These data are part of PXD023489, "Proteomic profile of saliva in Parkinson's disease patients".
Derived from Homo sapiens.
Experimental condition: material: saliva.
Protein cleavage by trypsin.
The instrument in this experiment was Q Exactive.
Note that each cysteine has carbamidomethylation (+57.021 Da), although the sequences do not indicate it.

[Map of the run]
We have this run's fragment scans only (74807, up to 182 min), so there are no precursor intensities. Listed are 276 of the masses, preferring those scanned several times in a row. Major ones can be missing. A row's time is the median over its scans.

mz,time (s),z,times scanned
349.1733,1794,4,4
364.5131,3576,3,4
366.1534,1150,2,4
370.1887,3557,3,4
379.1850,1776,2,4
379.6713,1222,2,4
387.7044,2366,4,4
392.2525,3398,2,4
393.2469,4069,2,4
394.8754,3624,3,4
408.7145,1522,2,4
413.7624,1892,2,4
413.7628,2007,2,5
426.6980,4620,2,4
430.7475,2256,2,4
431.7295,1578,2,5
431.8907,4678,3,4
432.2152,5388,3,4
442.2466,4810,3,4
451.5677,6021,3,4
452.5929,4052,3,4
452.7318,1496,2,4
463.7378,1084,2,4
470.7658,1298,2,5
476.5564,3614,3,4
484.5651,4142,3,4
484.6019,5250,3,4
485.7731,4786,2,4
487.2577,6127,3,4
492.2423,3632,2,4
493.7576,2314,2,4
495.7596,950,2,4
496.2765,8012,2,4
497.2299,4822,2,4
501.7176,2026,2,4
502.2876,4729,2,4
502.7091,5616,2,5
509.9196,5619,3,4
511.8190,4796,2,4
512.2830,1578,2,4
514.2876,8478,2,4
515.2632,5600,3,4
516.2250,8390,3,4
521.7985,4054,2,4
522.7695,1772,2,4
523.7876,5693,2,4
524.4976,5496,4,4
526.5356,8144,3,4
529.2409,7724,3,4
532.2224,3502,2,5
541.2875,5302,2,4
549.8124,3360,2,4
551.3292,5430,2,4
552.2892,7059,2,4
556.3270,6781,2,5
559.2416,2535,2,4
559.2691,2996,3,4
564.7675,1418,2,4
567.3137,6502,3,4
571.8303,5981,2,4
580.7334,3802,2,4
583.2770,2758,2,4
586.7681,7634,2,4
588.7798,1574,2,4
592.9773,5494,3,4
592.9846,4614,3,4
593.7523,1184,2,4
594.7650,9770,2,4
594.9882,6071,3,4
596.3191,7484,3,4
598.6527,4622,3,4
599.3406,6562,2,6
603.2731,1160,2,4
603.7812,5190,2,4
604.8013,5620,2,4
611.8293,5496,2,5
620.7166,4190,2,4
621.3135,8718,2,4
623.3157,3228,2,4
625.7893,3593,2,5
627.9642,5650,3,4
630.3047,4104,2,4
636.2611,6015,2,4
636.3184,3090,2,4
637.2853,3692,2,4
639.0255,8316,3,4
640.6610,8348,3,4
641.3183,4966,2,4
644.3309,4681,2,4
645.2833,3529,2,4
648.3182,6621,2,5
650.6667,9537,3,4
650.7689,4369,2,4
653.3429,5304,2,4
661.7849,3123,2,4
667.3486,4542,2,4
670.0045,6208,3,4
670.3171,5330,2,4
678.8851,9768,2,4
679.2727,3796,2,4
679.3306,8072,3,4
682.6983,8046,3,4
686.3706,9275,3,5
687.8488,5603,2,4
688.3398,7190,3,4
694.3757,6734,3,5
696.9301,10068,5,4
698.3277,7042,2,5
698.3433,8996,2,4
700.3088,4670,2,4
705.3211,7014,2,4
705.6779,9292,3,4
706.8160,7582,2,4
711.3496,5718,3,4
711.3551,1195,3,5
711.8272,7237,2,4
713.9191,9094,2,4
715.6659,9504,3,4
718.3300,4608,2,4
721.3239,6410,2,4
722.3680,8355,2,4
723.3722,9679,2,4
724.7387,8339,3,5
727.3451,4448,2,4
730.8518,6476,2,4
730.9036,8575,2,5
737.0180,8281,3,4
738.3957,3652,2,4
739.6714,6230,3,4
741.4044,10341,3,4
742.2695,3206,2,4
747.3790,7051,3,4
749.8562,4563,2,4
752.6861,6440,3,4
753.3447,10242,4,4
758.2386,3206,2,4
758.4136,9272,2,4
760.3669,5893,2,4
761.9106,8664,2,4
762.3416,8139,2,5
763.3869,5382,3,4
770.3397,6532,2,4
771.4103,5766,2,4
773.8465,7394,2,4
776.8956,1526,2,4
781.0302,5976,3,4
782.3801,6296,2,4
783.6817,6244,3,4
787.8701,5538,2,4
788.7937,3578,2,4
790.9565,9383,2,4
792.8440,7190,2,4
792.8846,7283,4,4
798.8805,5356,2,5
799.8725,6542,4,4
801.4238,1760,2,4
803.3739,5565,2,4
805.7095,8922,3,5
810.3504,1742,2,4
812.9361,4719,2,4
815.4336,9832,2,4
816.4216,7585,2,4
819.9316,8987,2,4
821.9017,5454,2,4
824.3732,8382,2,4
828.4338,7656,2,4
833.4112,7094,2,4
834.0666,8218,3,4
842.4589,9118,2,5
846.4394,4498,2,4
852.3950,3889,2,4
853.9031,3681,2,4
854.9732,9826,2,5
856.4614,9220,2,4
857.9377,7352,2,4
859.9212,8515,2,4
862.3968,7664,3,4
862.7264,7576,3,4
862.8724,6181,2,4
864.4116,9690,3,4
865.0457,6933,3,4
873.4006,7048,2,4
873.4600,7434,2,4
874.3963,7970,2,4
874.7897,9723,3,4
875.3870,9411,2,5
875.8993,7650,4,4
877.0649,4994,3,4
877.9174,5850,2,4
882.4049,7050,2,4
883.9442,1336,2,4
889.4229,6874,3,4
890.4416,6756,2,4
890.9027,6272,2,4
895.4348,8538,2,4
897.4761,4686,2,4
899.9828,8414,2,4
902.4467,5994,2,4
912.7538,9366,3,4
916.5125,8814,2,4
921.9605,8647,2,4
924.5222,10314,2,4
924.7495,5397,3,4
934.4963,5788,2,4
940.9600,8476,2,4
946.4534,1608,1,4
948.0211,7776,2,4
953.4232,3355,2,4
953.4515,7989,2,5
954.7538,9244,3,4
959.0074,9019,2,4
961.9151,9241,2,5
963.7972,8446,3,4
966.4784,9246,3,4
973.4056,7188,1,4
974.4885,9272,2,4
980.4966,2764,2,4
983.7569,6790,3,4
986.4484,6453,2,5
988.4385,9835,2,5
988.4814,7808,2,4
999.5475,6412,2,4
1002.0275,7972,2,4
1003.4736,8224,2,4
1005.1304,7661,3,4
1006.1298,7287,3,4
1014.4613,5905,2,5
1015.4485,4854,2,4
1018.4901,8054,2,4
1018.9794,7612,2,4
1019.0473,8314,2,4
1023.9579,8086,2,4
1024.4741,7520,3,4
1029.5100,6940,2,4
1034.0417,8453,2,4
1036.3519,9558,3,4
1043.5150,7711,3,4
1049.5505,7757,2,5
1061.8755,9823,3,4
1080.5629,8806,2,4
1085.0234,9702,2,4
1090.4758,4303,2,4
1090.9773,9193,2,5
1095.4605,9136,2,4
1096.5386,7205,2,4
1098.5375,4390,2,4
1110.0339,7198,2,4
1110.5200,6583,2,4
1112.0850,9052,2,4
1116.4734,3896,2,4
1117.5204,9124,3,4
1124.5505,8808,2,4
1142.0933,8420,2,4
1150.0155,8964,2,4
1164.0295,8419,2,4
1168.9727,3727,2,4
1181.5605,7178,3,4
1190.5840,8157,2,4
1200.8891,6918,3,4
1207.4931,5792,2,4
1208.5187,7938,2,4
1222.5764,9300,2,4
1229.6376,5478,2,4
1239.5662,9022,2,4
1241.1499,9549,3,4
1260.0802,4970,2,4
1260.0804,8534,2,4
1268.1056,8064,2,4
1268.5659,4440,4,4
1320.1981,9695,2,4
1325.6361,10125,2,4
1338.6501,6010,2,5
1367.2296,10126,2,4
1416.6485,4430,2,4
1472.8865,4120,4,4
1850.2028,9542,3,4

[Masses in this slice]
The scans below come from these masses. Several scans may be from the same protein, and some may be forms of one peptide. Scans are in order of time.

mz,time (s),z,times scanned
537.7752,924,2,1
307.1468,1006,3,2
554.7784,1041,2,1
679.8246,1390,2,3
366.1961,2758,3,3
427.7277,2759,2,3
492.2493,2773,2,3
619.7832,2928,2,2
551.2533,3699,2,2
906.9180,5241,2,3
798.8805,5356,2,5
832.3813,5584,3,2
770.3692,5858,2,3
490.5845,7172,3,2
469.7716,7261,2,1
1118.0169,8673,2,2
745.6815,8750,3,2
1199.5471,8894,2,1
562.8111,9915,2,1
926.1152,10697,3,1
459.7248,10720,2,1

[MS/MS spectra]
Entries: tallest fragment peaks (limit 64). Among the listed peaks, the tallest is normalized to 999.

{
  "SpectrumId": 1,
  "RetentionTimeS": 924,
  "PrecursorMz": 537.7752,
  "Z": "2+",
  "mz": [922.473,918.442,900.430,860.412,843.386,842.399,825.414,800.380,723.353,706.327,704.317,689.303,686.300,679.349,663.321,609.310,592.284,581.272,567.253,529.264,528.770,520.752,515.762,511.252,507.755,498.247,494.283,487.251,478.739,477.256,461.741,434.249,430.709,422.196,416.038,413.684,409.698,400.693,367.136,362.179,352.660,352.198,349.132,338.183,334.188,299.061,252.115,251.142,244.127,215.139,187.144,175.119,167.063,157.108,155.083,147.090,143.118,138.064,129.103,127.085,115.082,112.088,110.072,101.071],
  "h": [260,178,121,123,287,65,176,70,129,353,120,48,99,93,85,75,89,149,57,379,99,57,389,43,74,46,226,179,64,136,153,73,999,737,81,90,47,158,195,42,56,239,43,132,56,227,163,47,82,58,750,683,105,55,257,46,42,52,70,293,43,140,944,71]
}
Call: TIHNDYRR
Probability: 99%
Also possible: none in contention
Source protein: Carbonic anhydrase 6 (CA6, P23280)
Interpreted peaks: immonium H 110.072, immonium R-17 112.088, y1-18 157.108, y1 175.119, a2 187.144, b2 215.139, b3-18 334.188, b3 352.198, y5^2+ 362.179, internal-HND 367.136, y6-17^2+ 422.196, y6^2+ 430.709, y3-17 477.256, y7-17^2+ 478.739, y7^2+ 487.251, y3 494.283, p-18^2+ 528.770, p-17^2+ 529.264, b5 581.272, y4-17 592.284, y4 609.310, y5-17 706.327, y5 723.353, y6-18 842.399, y6-17 843.386, y6 860.412, b7 900.430

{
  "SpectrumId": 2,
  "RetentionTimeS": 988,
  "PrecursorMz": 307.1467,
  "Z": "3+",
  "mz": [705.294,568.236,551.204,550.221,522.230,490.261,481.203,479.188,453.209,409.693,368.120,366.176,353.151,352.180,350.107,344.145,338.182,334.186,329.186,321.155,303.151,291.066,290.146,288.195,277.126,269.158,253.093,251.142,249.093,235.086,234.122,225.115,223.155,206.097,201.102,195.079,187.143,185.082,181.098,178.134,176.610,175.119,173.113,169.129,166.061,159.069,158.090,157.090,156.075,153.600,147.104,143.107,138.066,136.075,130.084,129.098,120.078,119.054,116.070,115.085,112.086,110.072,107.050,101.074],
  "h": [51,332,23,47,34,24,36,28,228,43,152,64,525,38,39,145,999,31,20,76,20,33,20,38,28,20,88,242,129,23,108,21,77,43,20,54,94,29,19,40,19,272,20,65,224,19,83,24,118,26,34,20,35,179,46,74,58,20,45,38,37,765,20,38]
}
Against scan 1, the neutral mass is about 155.12 Da lighter. Shared peaks include scan 1's y1. Shifted by that mass, divided by the ion's charge: that scan's y5 to 568.236 (y4 here), y6 to 705.294 (y5 here), y6^2+ to 353.151 (y5^2+ here), y7^2+ to 409.693 (y6^2+ here).
Call: TIHN[+0.9840]DYR
Probability: 99%
Also possible: none in contention
Source protein: Carbonic anhydrase 6 (CA6, P23280)
Interpreted peaks: immonium H 110.072, immonium R-17 112.086, immonium Y 136.075, y1-17 158.090, y1 175.119, a2 187.143, internal-HN[+0.9840] 253.093, y2-17 321.155, b3-18 334.186, y2 338.182, y5-18^2+ 344.145, y5^2+ 353.151, internal-IHN[+0.9840] 366.176, internal-HN[+0.9840]D 368.120, y6^2+ 409.693, y3 453.209, internal-IHN[+0.9840]D 481.203, y4-18 550.221, y4-17 551.204, y4 568.236, y5 705.294

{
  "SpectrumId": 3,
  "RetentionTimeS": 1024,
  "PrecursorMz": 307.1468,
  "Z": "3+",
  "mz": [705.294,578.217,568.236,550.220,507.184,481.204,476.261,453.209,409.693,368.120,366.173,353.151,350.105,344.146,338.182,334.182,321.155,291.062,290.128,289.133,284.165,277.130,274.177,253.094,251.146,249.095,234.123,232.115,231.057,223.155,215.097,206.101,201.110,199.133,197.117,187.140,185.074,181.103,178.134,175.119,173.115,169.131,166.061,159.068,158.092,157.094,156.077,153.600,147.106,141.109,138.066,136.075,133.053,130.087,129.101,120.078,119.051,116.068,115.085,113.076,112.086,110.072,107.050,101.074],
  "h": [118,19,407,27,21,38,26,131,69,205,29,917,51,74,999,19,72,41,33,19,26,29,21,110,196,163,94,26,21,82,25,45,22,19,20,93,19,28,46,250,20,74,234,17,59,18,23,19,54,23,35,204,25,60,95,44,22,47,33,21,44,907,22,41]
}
Same precursor as scan 2. Shared peaks include scan 2's y1, y2, y3, y4, y5, y5^2+ and y6^2+.
Call: TIHN[+0.9840]DYR
Probability: 99%
Also possible: none in contention
Source protein: Carbonic anhydrase 6 (CA6, P23280)
Interpreted peaks: immonium H 110.072, immonium R-17 112.086, immonium Y 136.075, y1-17 158.092, y1 175.119, internal-HN[+0.9840] 253.094, y2-17 321.155, y2 338.182, y5-18^2+ 344.146, y5^2+ 353.151, internal-HN[+0.9840]D 368.120, y6^2+ 409.693, y3 453.209, internal-IHN[+0.9840]D 481.204, y4-18 550.220, y4 568.236, y5 705.294

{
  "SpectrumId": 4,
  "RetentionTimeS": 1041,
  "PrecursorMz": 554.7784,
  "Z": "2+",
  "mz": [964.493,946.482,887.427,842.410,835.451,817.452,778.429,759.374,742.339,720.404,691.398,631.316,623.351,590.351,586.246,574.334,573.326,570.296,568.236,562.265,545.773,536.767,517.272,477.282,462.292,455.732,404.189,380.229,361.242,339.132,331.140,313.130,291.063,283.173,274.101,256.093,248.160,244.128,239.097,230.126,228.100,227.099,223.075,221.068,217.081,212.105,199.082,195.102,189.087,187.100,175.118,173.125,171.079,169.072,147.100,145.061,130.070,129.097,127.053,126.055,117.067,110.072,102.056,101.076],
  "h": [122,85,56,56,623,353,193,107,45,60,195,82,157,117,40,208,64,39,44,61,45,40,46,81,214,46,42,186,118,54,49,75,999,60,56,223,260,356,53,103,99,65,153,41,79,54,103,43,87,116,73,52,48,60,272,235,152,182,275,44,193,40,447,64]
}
Call: GSEGSTQTLTK
Probability: 99%
Also possible: none in contention
Source protein: Protein S100-P (S100P, P25815)
Interpreted peaks: immonium E 102.056, a2 117.067, b2 145.061, y2 248.160, b3-18 256.093, b3 274.101, y3 361.242, y4 462.292, p-18^2+ 545.773, y5-17 573.326, y5 590.351, y6 691.398, y7 778.429, y8 835.451, y9-18 946.482, y9 964.493

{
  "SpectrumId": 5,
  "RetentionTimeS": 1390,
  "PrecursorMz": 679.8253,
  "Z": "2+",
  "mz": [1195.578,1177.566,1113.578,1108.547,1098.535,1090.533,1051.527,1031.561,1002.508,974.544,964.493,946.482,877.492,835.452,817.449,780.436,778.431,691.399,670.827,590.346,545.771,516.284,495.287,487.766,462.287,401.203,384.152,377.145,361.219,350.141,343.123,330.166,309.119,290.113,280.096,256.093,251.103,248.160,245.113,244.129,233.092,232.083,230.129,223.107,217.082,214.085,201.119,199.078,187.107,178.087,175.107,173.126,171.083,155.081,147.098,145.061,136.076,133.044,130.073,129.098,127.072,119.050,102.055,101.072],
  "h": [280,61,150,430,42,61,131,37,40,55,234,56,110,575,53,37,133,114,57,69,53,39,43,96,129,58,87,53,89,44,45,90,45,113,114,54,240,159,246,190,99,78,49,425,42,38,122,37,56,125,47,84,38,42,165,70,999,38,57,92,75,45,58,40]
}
Compared with scan 4, this peptide measures about 250.09 Da heavier. Shared peaks include that scan's y2, y5, y6, y7, y8 and y9.
Call: YSGSEGSTQTLTK
Probability: 99%
Also possible: none in contention
Source protein: Protein S100-P (S100P, P25815)
Interpreted peaks: immonium Q 101.072, immonium E 102.055, immonium Y 136.076, internal-SG 145.061, internal-SE 217.082, a2 223.107, b2-18 233.092, y2 248.160, b2 251.103, b3-18 290.113, b4-18 377.145, y11-18^2+ 545.771, y5 590.346, y6 691.399, y7 778.431, y8-18 817.449, y8 835.452, y9-18 946.482, y9 964.493, y10 1051.527, y11-18 1090.533, y11 1108.547, y12-18 1177.566, y12 1195.578

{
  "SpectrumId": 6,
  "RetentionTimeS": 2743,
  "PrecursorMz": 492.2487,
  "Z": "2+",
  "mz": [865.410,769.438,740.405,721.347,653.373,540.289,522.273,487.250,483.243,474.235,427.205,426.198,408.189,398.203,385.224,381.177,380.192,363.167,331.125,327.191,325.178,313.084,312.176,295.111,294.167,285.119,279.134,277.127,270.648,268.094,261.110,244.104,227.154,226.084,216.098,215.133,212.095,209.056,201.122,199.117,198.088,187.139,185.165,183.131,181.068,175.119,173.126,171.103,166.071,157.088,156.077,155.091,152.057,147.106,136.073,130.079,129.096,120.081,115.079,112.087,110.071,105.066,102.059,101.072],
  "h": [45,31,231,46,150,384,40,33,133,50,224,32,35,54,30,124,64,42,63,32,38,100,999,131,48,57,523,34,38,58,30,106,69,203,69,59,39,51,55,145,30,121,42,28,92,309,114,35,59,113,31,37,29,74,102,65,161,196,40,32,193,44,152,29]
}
Call: ENSLLDHR
Probability: 99%
Also possible: none in contention
Source protein: Carbonic anhydrase 6 (CA6, P23280)
Interpreted peaks: immonium H 110.071, immonium R-17 112.087, y1 175.119, internal-SL 201.122, a2 216.098, b2-18 226.084, y4^2+ 270.648, y2-18 294.167, y2 312.176, y5^2+ 327.191, b3 331.125, b4-18 426.198, y3 427.205, p-18^2+ 483.243, y4 540.289, y5 653.373, y6 740.405

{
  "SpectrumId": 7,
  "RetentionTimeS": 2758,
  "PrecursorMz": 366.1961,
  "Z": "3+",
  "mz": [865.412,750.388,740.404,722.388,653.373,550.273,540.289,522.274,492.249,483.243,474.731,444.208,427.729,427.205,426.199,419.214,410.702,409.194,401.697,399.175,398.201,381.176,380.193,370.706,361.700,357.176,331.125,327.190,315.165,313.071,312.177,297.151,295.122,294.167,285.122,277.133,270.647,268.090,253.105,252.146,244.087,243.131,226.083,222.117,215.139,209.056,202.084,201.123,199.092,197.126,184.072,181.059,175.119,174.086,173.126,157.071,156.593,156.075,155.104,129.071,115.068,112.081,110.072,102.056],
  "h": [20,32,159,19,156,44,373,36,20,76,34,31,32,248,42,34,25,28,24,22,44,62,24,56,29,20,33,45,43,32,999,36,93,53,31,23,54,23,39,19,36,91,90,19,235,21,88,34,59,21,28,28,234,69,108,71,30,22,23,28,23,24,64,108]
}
Compared with scan 6, the neutral mass is about 113.08 Da heavier. Recurring here: scan 6's y1, y2, y3, y4, y4^2+, y5, y5^2+ and y6. Shifted by that mass: that scan's b3 to 444.208 (b4 here).
Call: LENSLLDHR
Probability: 99%
Also possible: none in contention
Source protein: Carbonic anhydrase 6 (CA6, P23280)
Interpreted peaks: immonium E 102.056, immonium H 110.072, y2^2+ 156.593, internal-NS-28 174.086, y1 175.119, internal-NS-18 184.072, internal-SL 201.123, internal-NS 202.084, a2 215.139, b2 243.131, y4^2+ 270.647, y2-18 294.167, y2 312.177, internal-NSL 315.165, y5^2+ 327.190, internal-ENS 331.125, b3 357.176, y6-18^2+ 361.700, y6^2+ 370.706, y3-18 409.194, y7-17^2+ 419.214, b4-18 426.199, y3 427.205, y7^2+ 427.729, b4 444.208, y8-18^2+ 483.243, y8^2+ 492.249, y4-18 522.274, y4 540.289, y5 653.373, y6-18 722.388, y6 740.404

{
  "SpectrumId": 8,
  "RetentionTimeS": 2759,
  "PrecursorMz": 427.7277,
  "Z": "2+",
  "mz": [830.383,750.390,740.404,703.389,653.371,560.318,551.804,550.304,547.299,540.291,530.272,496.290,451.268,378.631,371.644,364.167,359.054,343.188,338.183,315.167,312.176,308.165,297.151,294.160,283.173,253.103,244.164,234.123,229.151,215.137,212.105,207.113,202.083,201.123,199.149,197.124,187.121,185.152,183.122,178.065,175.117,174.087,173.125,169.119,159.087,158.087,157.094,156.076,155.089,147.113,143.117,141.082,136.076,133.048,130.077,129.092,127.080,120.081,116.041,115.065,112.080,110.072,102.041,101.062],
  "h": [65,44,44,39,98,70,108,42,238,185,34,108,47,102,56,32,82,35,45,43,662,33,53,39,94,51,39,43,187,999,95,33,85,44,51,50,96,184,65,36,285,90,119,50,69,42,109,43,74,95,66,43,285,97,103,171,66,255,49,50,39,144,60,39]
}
Compared with scan 6, this peptide measures about 129.04 Da lighter. Recurring here: that scan's y1, y2, y4, y5 and y6. Shifted by that mass: scan 6's b3 to 202.083 (b2 here).
Call: NSLLDHR
Probability: 95%
Also possible: none in contention
Source protein: Carbonic anhydrase 6 (CA6, P23280) (or a close relative)
Interpreted peaks: immonium H 110.072, a2 174.087, y1 175.117, b2 202.083, b3-18 297.151, y2 312.176, b3 315.167, y4 540.291, y5 653.371, y6 740.404

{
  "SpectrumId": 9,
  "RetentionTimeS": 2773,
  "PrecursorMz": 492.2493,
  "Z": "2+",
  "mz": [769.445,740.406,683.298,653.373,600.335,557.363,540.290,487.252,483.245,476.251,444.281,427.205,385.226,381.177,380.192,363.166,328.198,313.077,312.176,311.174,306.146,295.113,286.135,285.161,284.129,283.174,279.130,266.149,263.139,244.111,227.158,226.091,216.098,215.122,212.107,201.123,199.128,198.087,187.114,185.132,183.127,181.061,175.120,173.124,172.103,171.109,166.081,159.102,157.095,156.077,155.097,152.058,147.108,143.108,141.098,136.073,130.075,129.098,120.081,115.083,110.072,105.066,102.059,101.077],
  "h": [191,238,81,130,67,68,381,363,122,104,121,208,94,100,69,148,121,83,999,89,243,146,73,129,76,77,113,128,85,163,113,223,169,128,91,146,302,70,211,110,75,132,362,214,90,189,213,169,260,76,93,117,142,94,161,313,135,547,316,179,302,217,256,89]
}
Same precursor as scan 6. Shared peaks include that scan's y1, y2, y3, y4, y5 and y6.
Call: ENSLLDHR
Probability: 99%
Also possible: none in contention
Source protein: Carbonic anhydrase 6 (CA6, P23280)
Interpreted peaks: immonium H 110.072, y1 175.120, a2 216.098, y2 312.176, y3 427.205, p-18^2+ 483.245, y4 540.290, y5 653.373, y6 740.406

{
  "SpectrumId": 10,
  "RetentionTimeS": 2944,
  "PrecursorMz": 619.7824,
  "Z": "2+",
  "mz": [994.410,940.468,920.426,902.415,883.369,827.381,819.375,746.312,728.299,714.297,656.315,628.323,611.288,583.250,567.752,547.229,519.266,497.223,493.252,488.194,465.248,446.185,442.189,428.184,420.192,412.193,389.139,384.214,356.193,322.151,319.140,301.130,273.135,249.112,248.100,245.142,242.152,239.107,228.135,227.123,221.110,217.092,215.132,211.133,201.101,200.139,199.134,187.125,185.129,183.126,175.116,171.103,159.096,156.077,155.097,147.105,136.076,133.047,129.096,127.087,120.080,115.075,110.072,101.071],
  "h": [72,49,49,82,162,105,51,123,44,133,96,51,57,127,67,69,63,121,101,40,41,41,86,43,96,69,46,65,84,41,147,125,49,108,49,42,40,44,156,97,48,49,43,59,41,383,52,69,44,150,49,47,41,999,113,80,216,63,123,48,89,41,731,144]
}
Call: NLQHYYTYH
Probability: 99%
Also possible: none in contention
Source protein: Carbonic anhydrase 6 (CA6, P23280)
Interpreted peaks: immonium Q 101.071, immonium H 110.072, immonium Y 136.076, y1 156.077, a2 200.139, b2 228.135, internal-LQ 242.152, y2-18 301.130, y2 319.140, b3 356.193, y3 420.192, internal-YYT 428.184, y6^2+ 442.189, b4 493.252, y7-18^2+ 497.223, y4 583.250, a5 628.323, b5 656.315, y5-18 728.299, y5 746.312, b6 819.375, y6 883.369, b7-18 902.415, b7 920.426, y7-17 994.410

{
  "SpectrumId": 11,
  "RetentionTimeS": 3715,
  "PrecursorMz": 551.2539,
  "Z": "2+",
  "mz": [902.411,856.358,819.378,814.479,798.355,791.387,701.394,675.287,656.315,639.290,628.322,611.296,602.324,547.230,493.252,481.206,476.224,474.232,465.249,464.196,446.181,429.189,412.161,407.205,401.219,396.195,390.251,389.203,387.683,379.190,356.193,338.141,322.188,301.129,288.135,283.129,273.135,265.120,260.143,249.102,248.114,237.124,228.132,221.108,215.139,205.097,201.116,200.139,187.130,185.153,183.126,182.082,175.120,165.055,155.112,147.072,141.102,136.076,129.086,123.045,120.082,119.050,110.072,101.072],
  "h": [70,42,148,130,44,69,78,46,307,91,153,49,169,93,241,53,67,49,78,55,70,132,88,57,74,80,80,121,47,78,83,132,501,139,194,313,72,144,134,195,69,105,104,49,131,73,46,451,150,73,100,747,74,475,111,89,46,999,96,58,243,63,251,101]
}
Compared with scan 10, the neutral mass is about 137.06 Da lighter. The peaks in common include scan 10's b2, b3, b4, b5 and b6. Shifted by that mass: that scan's y2 to 182.082 (y1 here), y3 to 283.129 (y2 here).
Call: NLQHYYTY
Probability: 99%
Also possible: none in contention
Source protein: Carbonic anhydrase 6 (CA6, P23280)
Interpreted peaks: immonium Q 101.072, immonium H 110.072, immonium Y 136.076, y1 182.082, a2 200.139, b2 228.132, y2-18 265.120, internal-HY-28 273.135, y2 283.129, internal-HY 301.129, b3 356.193, internal-QHY 429.189, internal-HYY 464.196, b4-17 476.224, b4 493.252, a5 628.322, b5-17 639.290, b5 656.315, a6 791.387, b6 819.378, y6-18 856.358, b7-18 902.411

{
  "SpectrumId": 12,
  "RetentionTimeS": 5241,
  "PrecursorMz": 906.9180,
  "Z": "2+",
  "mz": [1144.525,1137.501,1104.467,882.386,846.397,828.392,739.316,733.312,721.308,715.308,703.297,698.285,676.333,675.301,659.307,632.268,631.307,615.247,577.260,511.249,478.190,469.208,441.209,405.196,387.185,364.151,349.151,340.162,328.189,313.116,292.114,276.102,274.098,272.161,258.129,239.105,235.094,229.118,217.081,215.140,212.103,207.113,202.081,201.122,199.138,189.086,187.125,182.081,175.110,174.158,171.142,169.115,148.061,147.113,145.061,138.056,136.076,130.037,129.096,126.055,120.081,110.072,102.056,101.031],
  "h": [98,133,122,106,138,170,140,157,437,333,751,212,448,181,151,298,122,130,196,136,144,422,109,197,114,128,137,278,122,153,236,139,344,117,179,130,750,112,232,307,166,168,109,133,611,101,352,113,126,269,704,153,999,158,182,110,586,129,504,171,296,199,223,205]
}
Call: VVESNFPNQEYTLGSE
Probability: 90%
Also possible: none in contention
Source protein: Carbonic anhydrase 6 (CA6, P23280)
Interpreted peaks: immonium E 102.056, immonium F 120.081, immonium Y 136.076, y1 148.061, y2-18 217.081, y2 235.094, internal-TLG 272.161, y3-18 274.098, y3 292.114, b3 328.189, internal-PNQ 340.162, internal-SNF 349.151, y4-18 387.185, y4 405.196, internal-PNQE 469.208, internal-ESNF 478.190, b5-18 511.249, internal-PNQEY 632.268, b6-17 659.307, b6 676.333, internal-PNQEYT 733.312, y10 1137.501, b10 1144.525

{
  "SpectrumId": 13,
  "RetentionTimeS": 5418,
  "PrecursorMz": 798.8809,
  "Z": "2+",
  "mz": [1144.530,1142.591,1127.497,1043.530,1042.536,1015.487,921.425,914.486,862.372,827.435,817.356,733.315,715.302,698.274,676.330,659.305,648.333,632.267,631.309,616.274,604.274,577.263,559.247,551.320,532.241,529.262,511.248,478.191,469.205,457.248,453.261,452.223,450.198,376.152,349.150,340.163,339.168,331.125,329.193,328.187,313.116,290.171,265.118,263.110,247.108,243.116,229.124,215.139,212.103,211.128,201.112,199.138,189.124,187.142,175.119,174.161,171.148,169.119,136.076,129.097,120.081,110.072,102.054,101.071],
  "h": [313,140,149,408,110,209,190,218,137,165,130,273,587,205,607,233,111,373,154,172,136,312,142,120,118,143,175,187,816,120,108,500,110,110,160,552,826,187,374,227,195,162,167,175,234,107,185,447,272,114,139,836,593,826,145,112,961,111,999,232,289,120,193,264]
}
Compared with scan 12, the neutral mass is about 216.07 Da lighter. Shared peaks include that scan's b3, b6 and b10. Moved by the same mass: scan 12's y4 to 189.124 (y2 here), y10 to 921.425 (y8 here).
Call: VVESNFPNQEYTLG
Probability: 99%
Also possible: none in contention
Source protein: Carbonic anhydrase 6 (CA6, P23280)
Interpreted peaks: immonium Q 101.071, immonium E 102.054, immonium F 120.081, immonium Y 136.076, a2 171.148, y2 189.124, y3 290.171, internal-ESN-18 313.116, b3 328.187, internal-ESN 331.125, internal-PNQ 340.163, internal-SNF 349.150, internal-PNQE 469.205, internal-ESNF 478.191, b5-18 511.248, b5 529.262, internal-PNQEY 632.267, a6 648.333, b6-17 659.305, b6 676.330, internal-PNQEYT 733.315, y8 921.425, b9 1015.487, b10-17 1127.497, b10 1144.530

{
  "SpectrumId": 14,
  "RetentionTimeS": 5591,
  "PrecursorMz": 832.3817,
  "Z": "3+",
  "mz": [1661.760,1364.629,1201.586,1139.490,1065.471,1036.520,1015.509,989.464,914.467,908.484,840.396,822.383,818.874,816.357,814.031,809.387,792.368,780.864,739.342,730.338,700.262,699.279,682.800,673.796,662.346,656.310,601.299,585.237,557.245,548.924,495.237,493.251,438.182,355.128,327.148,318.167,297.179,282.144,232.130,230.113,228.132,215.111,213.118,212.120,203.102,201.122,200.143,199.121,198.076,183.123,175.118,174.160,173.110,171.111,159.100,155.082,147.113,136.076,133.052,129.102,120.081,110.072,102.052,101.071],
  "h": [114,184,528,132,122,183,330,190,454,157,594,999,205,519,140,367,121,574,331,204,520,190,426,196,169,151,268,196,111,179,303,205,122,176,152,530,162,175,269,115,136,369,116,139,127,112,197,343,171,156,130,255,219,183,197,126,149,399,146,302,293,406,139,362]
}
Against scan 10, the neutral mass is about 1256.57 Da heavier. Shared peaks include scan 10's b2, b4 and b5.
Call: NLQHYYTYHGSLTTPPCTENV
Probability: 90%
Also possible: none in contention
Source protein: Carbonic anhydrase 6 (CA6, P23280)
Interpreted peaks: immonium Q 101.071, immonium H 110.072, immonium Y 136.076, a2 200.143, b2 228.132, y2 232.130, b4 493.251, b5 656.310, b11-18^2+ 673.796, b11^2+ 682.800, internal-PPCTEN 699.279, b12-18^2+ 730.338, b12^2+ 739.342, b13-18^2+ 780.864, y7 816.357, b14^2+ 840.396, b8-18 1065.471, b14-18 1661.760

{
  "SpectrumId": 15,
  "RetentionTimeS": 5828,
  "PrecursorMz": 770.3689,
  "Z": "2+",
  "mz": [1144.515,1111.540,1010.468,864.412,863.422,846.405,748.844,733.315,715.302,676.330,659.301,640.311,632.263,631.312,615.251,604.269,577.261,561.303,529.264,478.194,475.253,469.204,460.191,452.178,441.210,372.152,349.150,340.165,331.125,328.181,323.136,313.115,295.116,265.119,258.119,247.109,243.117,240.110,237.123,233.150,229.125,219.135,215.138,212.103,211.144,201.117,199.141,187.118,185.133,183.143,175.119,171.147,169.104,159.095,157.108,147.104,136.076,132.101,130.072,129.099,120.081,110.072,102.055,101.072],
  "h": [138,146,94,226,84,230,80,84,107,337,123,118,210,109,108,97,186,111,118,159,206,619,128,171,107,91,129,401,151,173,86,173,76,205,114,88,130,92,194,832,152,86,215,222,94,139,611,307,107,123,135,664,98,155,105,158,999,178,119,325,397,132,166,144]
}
Compared with scan 13, this peptide measures about 57.02 Da lighter. Recurring here: that scan's b3, b5, b6 and b10. Shifted by that mass: that scan's y2 to 132.101 (y1 here), y3 to 233.150 (y2 here), y8 to 864.412 (y7 here).
Call: VVESNFPNQEYTL
Probability: 99%
Also possible: none in contention
Source protein: Carbonic anhydrase 6 (CA6, P23280)
Interpreted peaks: immonium Q 101.072, immonium E 102.055, immonium F 120.081, y1 132.101, immonium Y 136.076, a2 171.147, b2 199.141, internal-PN 212.103, y2-18 215.138, y2 233.150, internal-YT-28 237.123, internal-YT-18 247.109, internal-YT 265.119, internal-ESN-18 313.115, b3 328.181, internal-ESN 331.125, internal-SNF 349.150, internal-NQE 372.152, internal-PNQE 469.204, internal-ESNF 478.194, b5 529.264, internal-PNQEY 632.263, b6-17 659.301, b6 676.330, internal-PNQEYT 733.315, y7-18 846.405, y7 864.412, b10 1144.515

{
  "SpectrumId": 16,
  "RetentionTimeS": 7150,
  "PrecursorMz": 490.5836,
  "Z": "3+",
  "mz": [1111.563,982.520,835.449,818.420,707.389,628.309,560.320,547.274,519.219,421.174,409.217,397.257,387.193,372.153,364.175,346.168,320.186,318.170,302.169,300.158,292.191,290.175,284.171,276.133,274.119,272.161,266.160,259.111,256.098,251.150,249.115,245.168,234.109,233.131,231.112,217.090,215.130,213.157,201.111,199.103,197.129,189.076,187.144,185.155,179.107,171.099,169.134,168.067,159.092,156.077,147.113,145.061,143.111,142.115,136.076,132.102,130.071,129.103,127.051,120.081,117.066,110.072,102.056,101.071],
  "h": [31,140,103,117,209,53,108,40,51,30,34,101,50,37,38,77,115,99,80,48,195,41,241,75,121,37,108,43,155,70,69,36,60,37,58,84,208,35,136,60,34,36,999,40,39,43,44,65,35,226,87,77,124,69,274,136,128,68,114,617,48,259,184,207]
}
Call: TLGSEFQFYLHK
Probability: 99%
Also possible: none in contention
Source protein: Carbonic anhydrase 6 (CA6, P23280)
Interpreted peaks: immonium Q 101.071, immonium E 102.056, immonium H 110.072, internal-GS-28 117.066, immonium F 120.081, internal-GS-18 127.051, y1-18 129.103, immonium Y 136.076, internal-GS 145.061, y1 147.113, a2 187.144, b2-18 197.129, internal-LH 251.150, y2-18 266.160, b3 272.161, internal-FQ 276.133, y2 284.171, y3 397.257, internal-GSEF 421.174, y8-18^2+ 547.274, y4 560.320, y10^2+ 628.309, y5 707.389, y6-17 818.420, y6 835.449, y7 982.520, y8 1111.563

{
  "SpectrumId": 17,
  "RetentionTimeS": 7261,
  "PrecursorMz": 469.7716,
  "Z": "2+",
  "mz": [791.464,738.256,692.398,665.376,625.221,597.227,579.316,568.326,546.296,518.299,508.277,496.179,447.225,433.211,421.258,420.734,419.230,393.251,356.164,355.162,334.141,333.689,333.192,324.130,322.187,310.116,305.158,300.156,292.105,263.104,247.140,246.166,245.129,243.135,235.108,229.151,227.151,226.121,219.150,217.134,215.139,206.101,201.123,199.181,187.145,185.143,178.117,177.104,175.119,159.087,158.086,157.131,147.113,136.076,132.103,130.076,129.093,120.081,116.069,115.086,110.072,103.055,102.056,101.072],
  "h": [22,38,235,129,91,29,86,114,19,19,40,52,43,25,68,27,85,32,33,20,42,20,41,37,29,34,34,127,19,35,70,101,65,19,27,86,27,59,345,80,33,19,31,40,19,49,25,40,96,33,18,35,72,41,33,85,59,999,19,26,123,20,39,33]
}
Call: FVLADFVK
Probability: 99%
Also possible: none in contention
Source protein: Carbonic anhydrase 6 (CA6, P23280)
Interpreted peaks: immonium F 120.081, y1 147.113, a2 219.150, y2-17 229.151, internal-DF-28 235.108, internal-DF 263.104, internal-LAD 300.156, internal-ADF 334.141, y3 393.251, internal-ADFV 433.211, internal-LADF 447.225, y4 508.277, a5 518.299, b5 546.296, y5 579.316, y6 692.398, y7 791.464

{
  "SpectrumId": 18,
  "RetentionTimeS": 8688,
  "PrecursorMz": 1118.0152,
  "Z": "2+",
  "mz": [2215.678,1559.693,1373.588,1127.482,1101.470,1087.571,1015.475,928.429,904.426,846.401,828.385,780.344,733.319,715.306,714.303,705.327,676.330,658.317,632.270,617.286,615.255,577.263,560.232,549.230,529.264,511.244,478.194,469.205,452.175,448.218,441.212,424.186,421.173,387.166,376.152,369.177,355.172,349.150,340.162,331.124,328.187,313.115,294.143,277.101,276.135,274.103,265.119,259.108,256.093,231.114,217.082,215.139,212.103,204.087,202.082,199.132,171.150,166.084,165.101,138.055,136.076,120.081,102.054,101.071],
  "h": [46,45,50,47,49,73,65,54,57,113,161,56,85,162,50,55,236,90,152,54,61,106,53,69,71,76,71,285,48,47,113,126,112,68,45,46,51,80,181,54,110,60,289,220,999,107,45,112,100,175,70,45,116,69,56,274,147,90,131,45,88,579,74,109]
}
Relative to scan 12, the neutral mass is about 422.19 Da heavier. Recurring here: that scan's b3 and b6. Moved by the same mass: that scan's y3 to 714.303 (y6 here), y10 to 1559.693 (y13 here).
Call: VVESNFPNQEYTLGSEFQF
Probability: 99%
Also possible: none in contention
Source protein: Carbonic anhydrase 6 (CA6, P23280)
Interpreted peaks: immonium Q 101.071, immonium E 102.054, immonium F 120.081, immonium Y 136.076, y1 166.084, a2 171.150, internal-GSE-18 256.093, internal-GSE 274.103, y2-18 276.135, y2 294.143, internal-ESN-18 313.115, b3 328.187, internal-ESN 331.124, internal-PNQ 340.162, internal-SNF 349.150, internal-QEY 421.173, y3-17 424.186, y3 441.212, internal-PNQE 469.205, internal-ESNF 478.194, b5-18 511.244, b5 529.264, b6-18 658.317, b6 676.330, y6 714.303, y8 928.429, b9 1015.475, b10-17 1127.482, y13 1559.693

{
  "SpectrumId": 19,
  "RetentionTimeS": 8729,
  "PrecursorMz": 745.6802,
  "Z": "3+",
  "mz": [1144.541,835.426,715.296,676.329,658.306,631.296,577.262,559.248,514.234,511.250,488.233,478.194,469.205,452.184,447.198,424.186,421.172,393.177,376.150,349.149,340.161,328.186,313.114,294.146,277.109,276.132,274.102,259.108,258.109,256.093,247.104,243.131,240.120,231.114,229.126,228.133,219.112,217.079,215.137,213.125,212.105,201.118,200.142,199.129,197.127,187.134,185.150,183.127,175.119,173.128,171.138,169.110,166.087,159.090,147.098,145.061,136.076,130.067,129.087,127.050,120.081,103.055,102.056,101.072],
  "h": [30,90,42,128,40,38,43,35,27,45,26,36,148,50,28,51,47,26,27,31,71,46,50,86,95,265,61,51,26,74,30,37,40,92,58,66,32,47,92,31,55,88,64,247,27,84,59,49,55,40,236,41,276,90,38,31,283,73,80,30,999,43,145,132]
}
Same neutral mass as scan 18, in a different charge state. The peaks in common include that scan's b3, b6, y1 and y2.
Call: VVESNFPNQEYTLGSEFQF
Probability: 85%
Also possible: none in contention
Source protein: Carbonic anhydrase 6 (CA6, P23280)
Interpreted peaks: immonium Q 101.072, immonium E 102.056, immonium F 120.081, immonium Y 136.076, y1 166.087, internal-GSE-18 256.093, internal-GSE 274.102, y2-18 276.132, y2 294.146, b3 328.186, internal-PNQ 340.161, internal-SNF 349.149, internal-QEY 421.172, y3-17 424.186, internal-PNQE 469.205, internal-ESNF 478.194, b5-18 511.250, b6 676.329, b10 1144.541

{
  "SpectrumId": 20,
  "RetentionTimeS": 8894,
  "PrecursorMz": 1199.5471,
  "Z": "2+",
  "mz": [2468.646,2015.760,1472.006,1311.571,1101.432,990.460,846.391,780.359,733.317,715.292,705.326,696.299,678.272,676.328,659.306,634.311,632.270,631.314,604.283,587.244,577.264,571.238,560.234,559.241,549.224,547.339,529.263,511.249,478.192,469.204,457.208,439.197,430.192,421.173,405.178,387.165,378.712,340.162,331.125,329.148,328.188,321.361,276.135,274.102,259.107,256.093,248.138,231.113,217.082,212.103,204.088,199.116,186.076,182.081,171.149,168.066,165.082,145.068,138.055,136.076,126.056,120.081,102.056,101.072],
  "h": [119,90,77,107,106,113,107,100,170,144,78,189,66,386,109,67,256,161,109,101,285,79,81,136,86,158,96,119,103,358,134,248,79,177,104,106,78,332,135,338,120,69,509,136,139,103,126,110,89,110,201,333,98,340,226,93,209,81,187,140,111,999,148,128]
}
Compared with scan 19, this peptide measures about 163.06 Da heavier. Shared peaks include that scan's b3 and b6. Shifted by that mass: that scan's y1 to 329.148 (y2 here), y2 to 457.208 (y3 here).
Call: VVESNFPNQEYTLGSEFQFY
Probability: 90%
Also possible: none in contention
Source protein: Carbonic anhydrase 6 (CA6, P23280)
Interpreted peaks: immonium Q 101.072, immonium E 102.056, immonium F 120.081, immonium Y 136.076, a2 171.149, y1 182.081, internal-GSE-18 256.093, internal-GSE 274.102, b3 328.188, y2 329.148, internal-ESN 331.125, internal-PNQ 340.162, internal-EFQ-18 387.165, internal-EFQ 405.178, internal-QEY 421.173, internal-VESN 430.192, y3-18 439.197, y3 457.208, internal-PNQE 469.204, internal-ESNF 478.192, b5-18 511.249, b5 529.263, y4-17 587.244, y4 604.283, internal-PNQEY 632.270, b6-17 659.306, b6 676.328, y5 733.317, y8 990.460

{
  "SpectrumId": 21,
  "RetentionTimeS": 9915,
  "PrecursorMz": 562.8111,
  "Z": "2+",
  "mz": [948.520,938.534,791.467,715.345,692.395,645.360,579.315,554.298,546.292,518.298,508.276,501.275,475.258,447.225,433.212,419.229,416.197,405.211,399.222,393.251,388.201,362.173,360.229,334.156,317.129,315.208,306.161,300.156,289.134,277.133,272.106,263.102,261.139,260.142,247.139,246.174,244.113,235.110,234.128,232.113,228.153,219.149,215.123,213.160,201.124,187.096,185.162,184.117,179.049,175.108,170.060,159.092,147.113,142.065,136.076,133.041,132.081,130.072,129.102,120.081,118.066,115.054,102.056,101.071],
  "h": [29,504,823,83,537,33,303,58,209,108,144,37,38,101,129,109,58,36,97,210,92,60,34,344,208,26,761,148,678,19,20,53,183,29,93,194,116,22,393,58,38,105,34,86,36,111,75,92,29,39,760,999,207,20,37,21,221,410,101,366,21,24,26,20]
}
Relative to scan 17, this peptide measures about 186.08 Da heavier. Recurring here: that scan's y1, y3, y4, y5, y6 and y7.
Call: WFVLADFVK
Probability: 99%
Also possible: none in contention
Source protein: Carbonic anhydrase 6 (CA6, P23280)
Interpreted peaks: immonium F 120.081, y1-18 129.102, y1 147.113, immonium W 159.092, internal-VL 213.160, internal-DF-28 235.110, internal-DF 263.102, internal-LAD 300.156, a2 306.161, b2 334.156, internal-FVL 360.229, internal-DFV 362.173, y3 393.251, internal-VLAD 399.222, internal-ADFV 433.212, internal-LADF 447.225, y4 508.276, p-17^2+ 554.298, y5 579.315, y6 692.395, y7 791.467, y8 938.534

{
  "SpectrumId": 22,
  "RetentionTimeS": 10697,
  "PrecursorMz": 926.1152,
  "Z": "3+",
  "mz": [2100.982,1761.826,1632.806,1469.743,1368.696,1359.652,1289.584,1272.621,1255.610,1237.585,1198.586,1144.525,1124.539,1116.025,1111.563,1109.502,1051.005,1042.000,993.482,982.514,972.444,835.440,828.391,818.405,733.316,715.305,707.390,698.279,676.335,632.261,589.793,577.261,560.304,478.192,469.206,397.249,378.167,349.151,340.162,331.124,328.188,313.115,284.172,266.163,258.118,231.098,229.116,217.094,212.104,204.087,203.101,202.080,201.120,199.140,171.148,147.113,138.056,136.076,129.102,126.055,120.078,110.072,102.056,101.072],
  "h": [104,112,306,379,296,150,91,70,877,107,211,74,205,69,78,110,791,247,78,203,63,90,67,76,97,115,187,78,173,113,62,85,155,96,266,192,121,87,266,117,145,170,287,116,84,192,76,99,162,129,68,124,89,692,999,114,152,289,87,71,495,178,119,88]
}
Relative to scan 20, this peptide measures about 378.24 Da heavier. The peaks in common include scan 20's b3 and b6. Moved by the same mass: scan 20's y2 to 707.390 (y5 here), y3 to 835.440 (y6 here), y4 to 982.514 (y7 here), y5 to 1111.563 (y8 here), y8 to 1368.696 (y11 here).
Call: VVESNFPNQEYTLGSEFQFYLHK
Probability: 99%
Also possible: none in contention
Source protein: Carbonic anhydrase 6 (CA6, P23280)
Interpreted peaks: immonium Q 101.072, immonium E 102.056, immonium H 110.072, y1-18 129.102, immonium Y 136.076, y1 147.113, a2 171.148, internal-SN 202.080, internal-PN 212.104, y2-18 266.163, y2 284.172, internal-ESN-18 313.115, b3 328.188, internal-ESN 331.124, internal-PNQ 340.162, internal-SNF 349.151, y3 397.249, internal-PNQE 469.206, internal-ESNF 478.192, b6 676.335, y5 707.390, internal-PNQEYT 733.316, y6 835.440, y7 982.514, y16-18^2+ 993.482, y17-18^2+ 1042.000, y17^2+ 1051.005, y8 1111.563, y18-17^2+ 1116.025, y18^2+ 1124.539, b10 1144.525, y9 1198.586, y10-18 1237.585, y10 1255.610, y21^2+ 1289.584, y11 1368.696, y12 1469.743, y13 1632.806, y14 1761.826, y17 2100.982

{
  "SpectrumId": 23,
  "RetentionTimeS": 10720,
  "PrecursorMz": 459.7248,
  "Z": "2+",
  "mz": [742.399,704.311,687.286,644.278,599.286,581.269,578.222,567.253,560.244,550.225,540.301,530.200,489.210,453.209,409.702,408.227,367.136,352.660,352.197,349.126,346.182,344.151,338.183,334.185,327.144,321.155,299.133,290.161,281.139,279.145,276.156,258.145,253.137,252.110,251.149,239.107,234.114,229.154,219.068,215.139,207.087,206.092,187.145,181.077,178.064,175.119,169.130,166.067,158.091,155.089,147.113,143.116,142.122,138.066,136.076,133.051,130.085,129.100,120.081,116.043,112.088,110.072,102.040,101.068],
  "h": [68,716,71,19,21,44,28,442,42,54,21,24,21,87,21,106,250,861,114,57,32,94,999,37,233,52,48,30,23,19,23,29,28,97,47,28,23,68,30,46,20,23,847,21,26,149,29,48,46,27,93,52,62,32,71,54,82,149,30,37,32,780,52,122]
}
Relative to scan 2, this peptide measures about 0.98 Da lighter. Recurring here: scan 2's y1, y2 and y3. Moved by the same mass, divided by the ion's charge: scan 2's y4 to 567.253, y5 to 704.311, y5^2+ to 352.660.
Call: TIHNDYR
Probability: 99%
Also possible: none in contention
Source protein: Carbonic anhydrase 6 (CA6, P23280)
Interpreted peaks: immonium H 110.072, immonium R-17 112.088, immonium Y 136.076, y1-17 158.091, y1 175.119, a2 187.145, b2 215.139, internal-IH 251.149, internal-HN 252.110, y2-17 321.155, b3-18 334.185, y2 338.183, b3 352.197, y5^2+ 352.660, internal-HND 367.136, y3 453.209, internal-HNDY 530.200, y4-17 550.225, y4 567.253, b5 581.269, y5-17 687.286, y5 704.311

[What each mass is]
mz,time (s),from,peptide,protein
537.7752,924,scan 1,TIHNDYRR,CA6
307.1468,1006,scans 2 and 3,TIHN[+0.9840]DYR,CA6
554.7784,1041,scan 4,GSEGSTQTLTK,S100P
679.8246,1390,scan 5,YSGSEGSTQTLTK,S100P
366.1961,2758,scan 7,LENSLLDHR,CA6
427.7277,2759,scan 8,NSLLDHR,CA6 (or a close relative)
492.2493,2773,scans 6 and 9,ENSLLDHR,CA6
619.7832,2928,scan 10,NLQHYYTYH,CA6
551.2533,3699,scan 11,NLQHYYTY,CA6
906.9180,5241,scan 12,VVESNFPNQEYTLGSE,CA6
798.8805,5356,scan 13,VVESNFPNQEYTLG,CA6
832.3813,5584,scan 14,NLQHYYTYHGSLTTPPCTENV,CA6
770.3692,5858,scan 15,VVESNFPNQEYTL,CA6
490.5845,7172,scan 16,TLGSEFQFYLHK,CA6
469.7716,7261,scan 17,FVLADFVK,CA6
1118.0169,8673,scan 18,VVESNFPNQEYTLGSEFQF,CA6
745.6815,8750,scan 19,VVESNFPNQEYTLGSEFQF,CA6
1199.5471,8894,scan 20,VVESNFPNQEYTLGSEFQFY,CA6
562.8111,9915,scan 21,WFVLADFVK,CA6
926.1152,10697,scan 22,VVESNFPNQEYTLGSEFQFYLHK,CA6
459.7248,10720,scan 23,TIHNDYR,CA6

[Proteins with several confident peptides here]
- Scans 1, 2, 3, 6, 7, 8, 9, 10, 11, 12, 13, 14, 15, 16, 17, 18, 19, 20, 21, 22 and 23: 17 peptides of Carbonic anhydrase 6 (CA6, P23280). These scans cover residues 208-228, 230-238, 247-255, 258-265 and 273-295 of its 308 residues. 1 of the peptides could also come from a close relative.
- Scans 4 and 5: 2 peptides of Protein S100-P (S100P, P25815). These scans cover residues 18-30 of its 95 residues.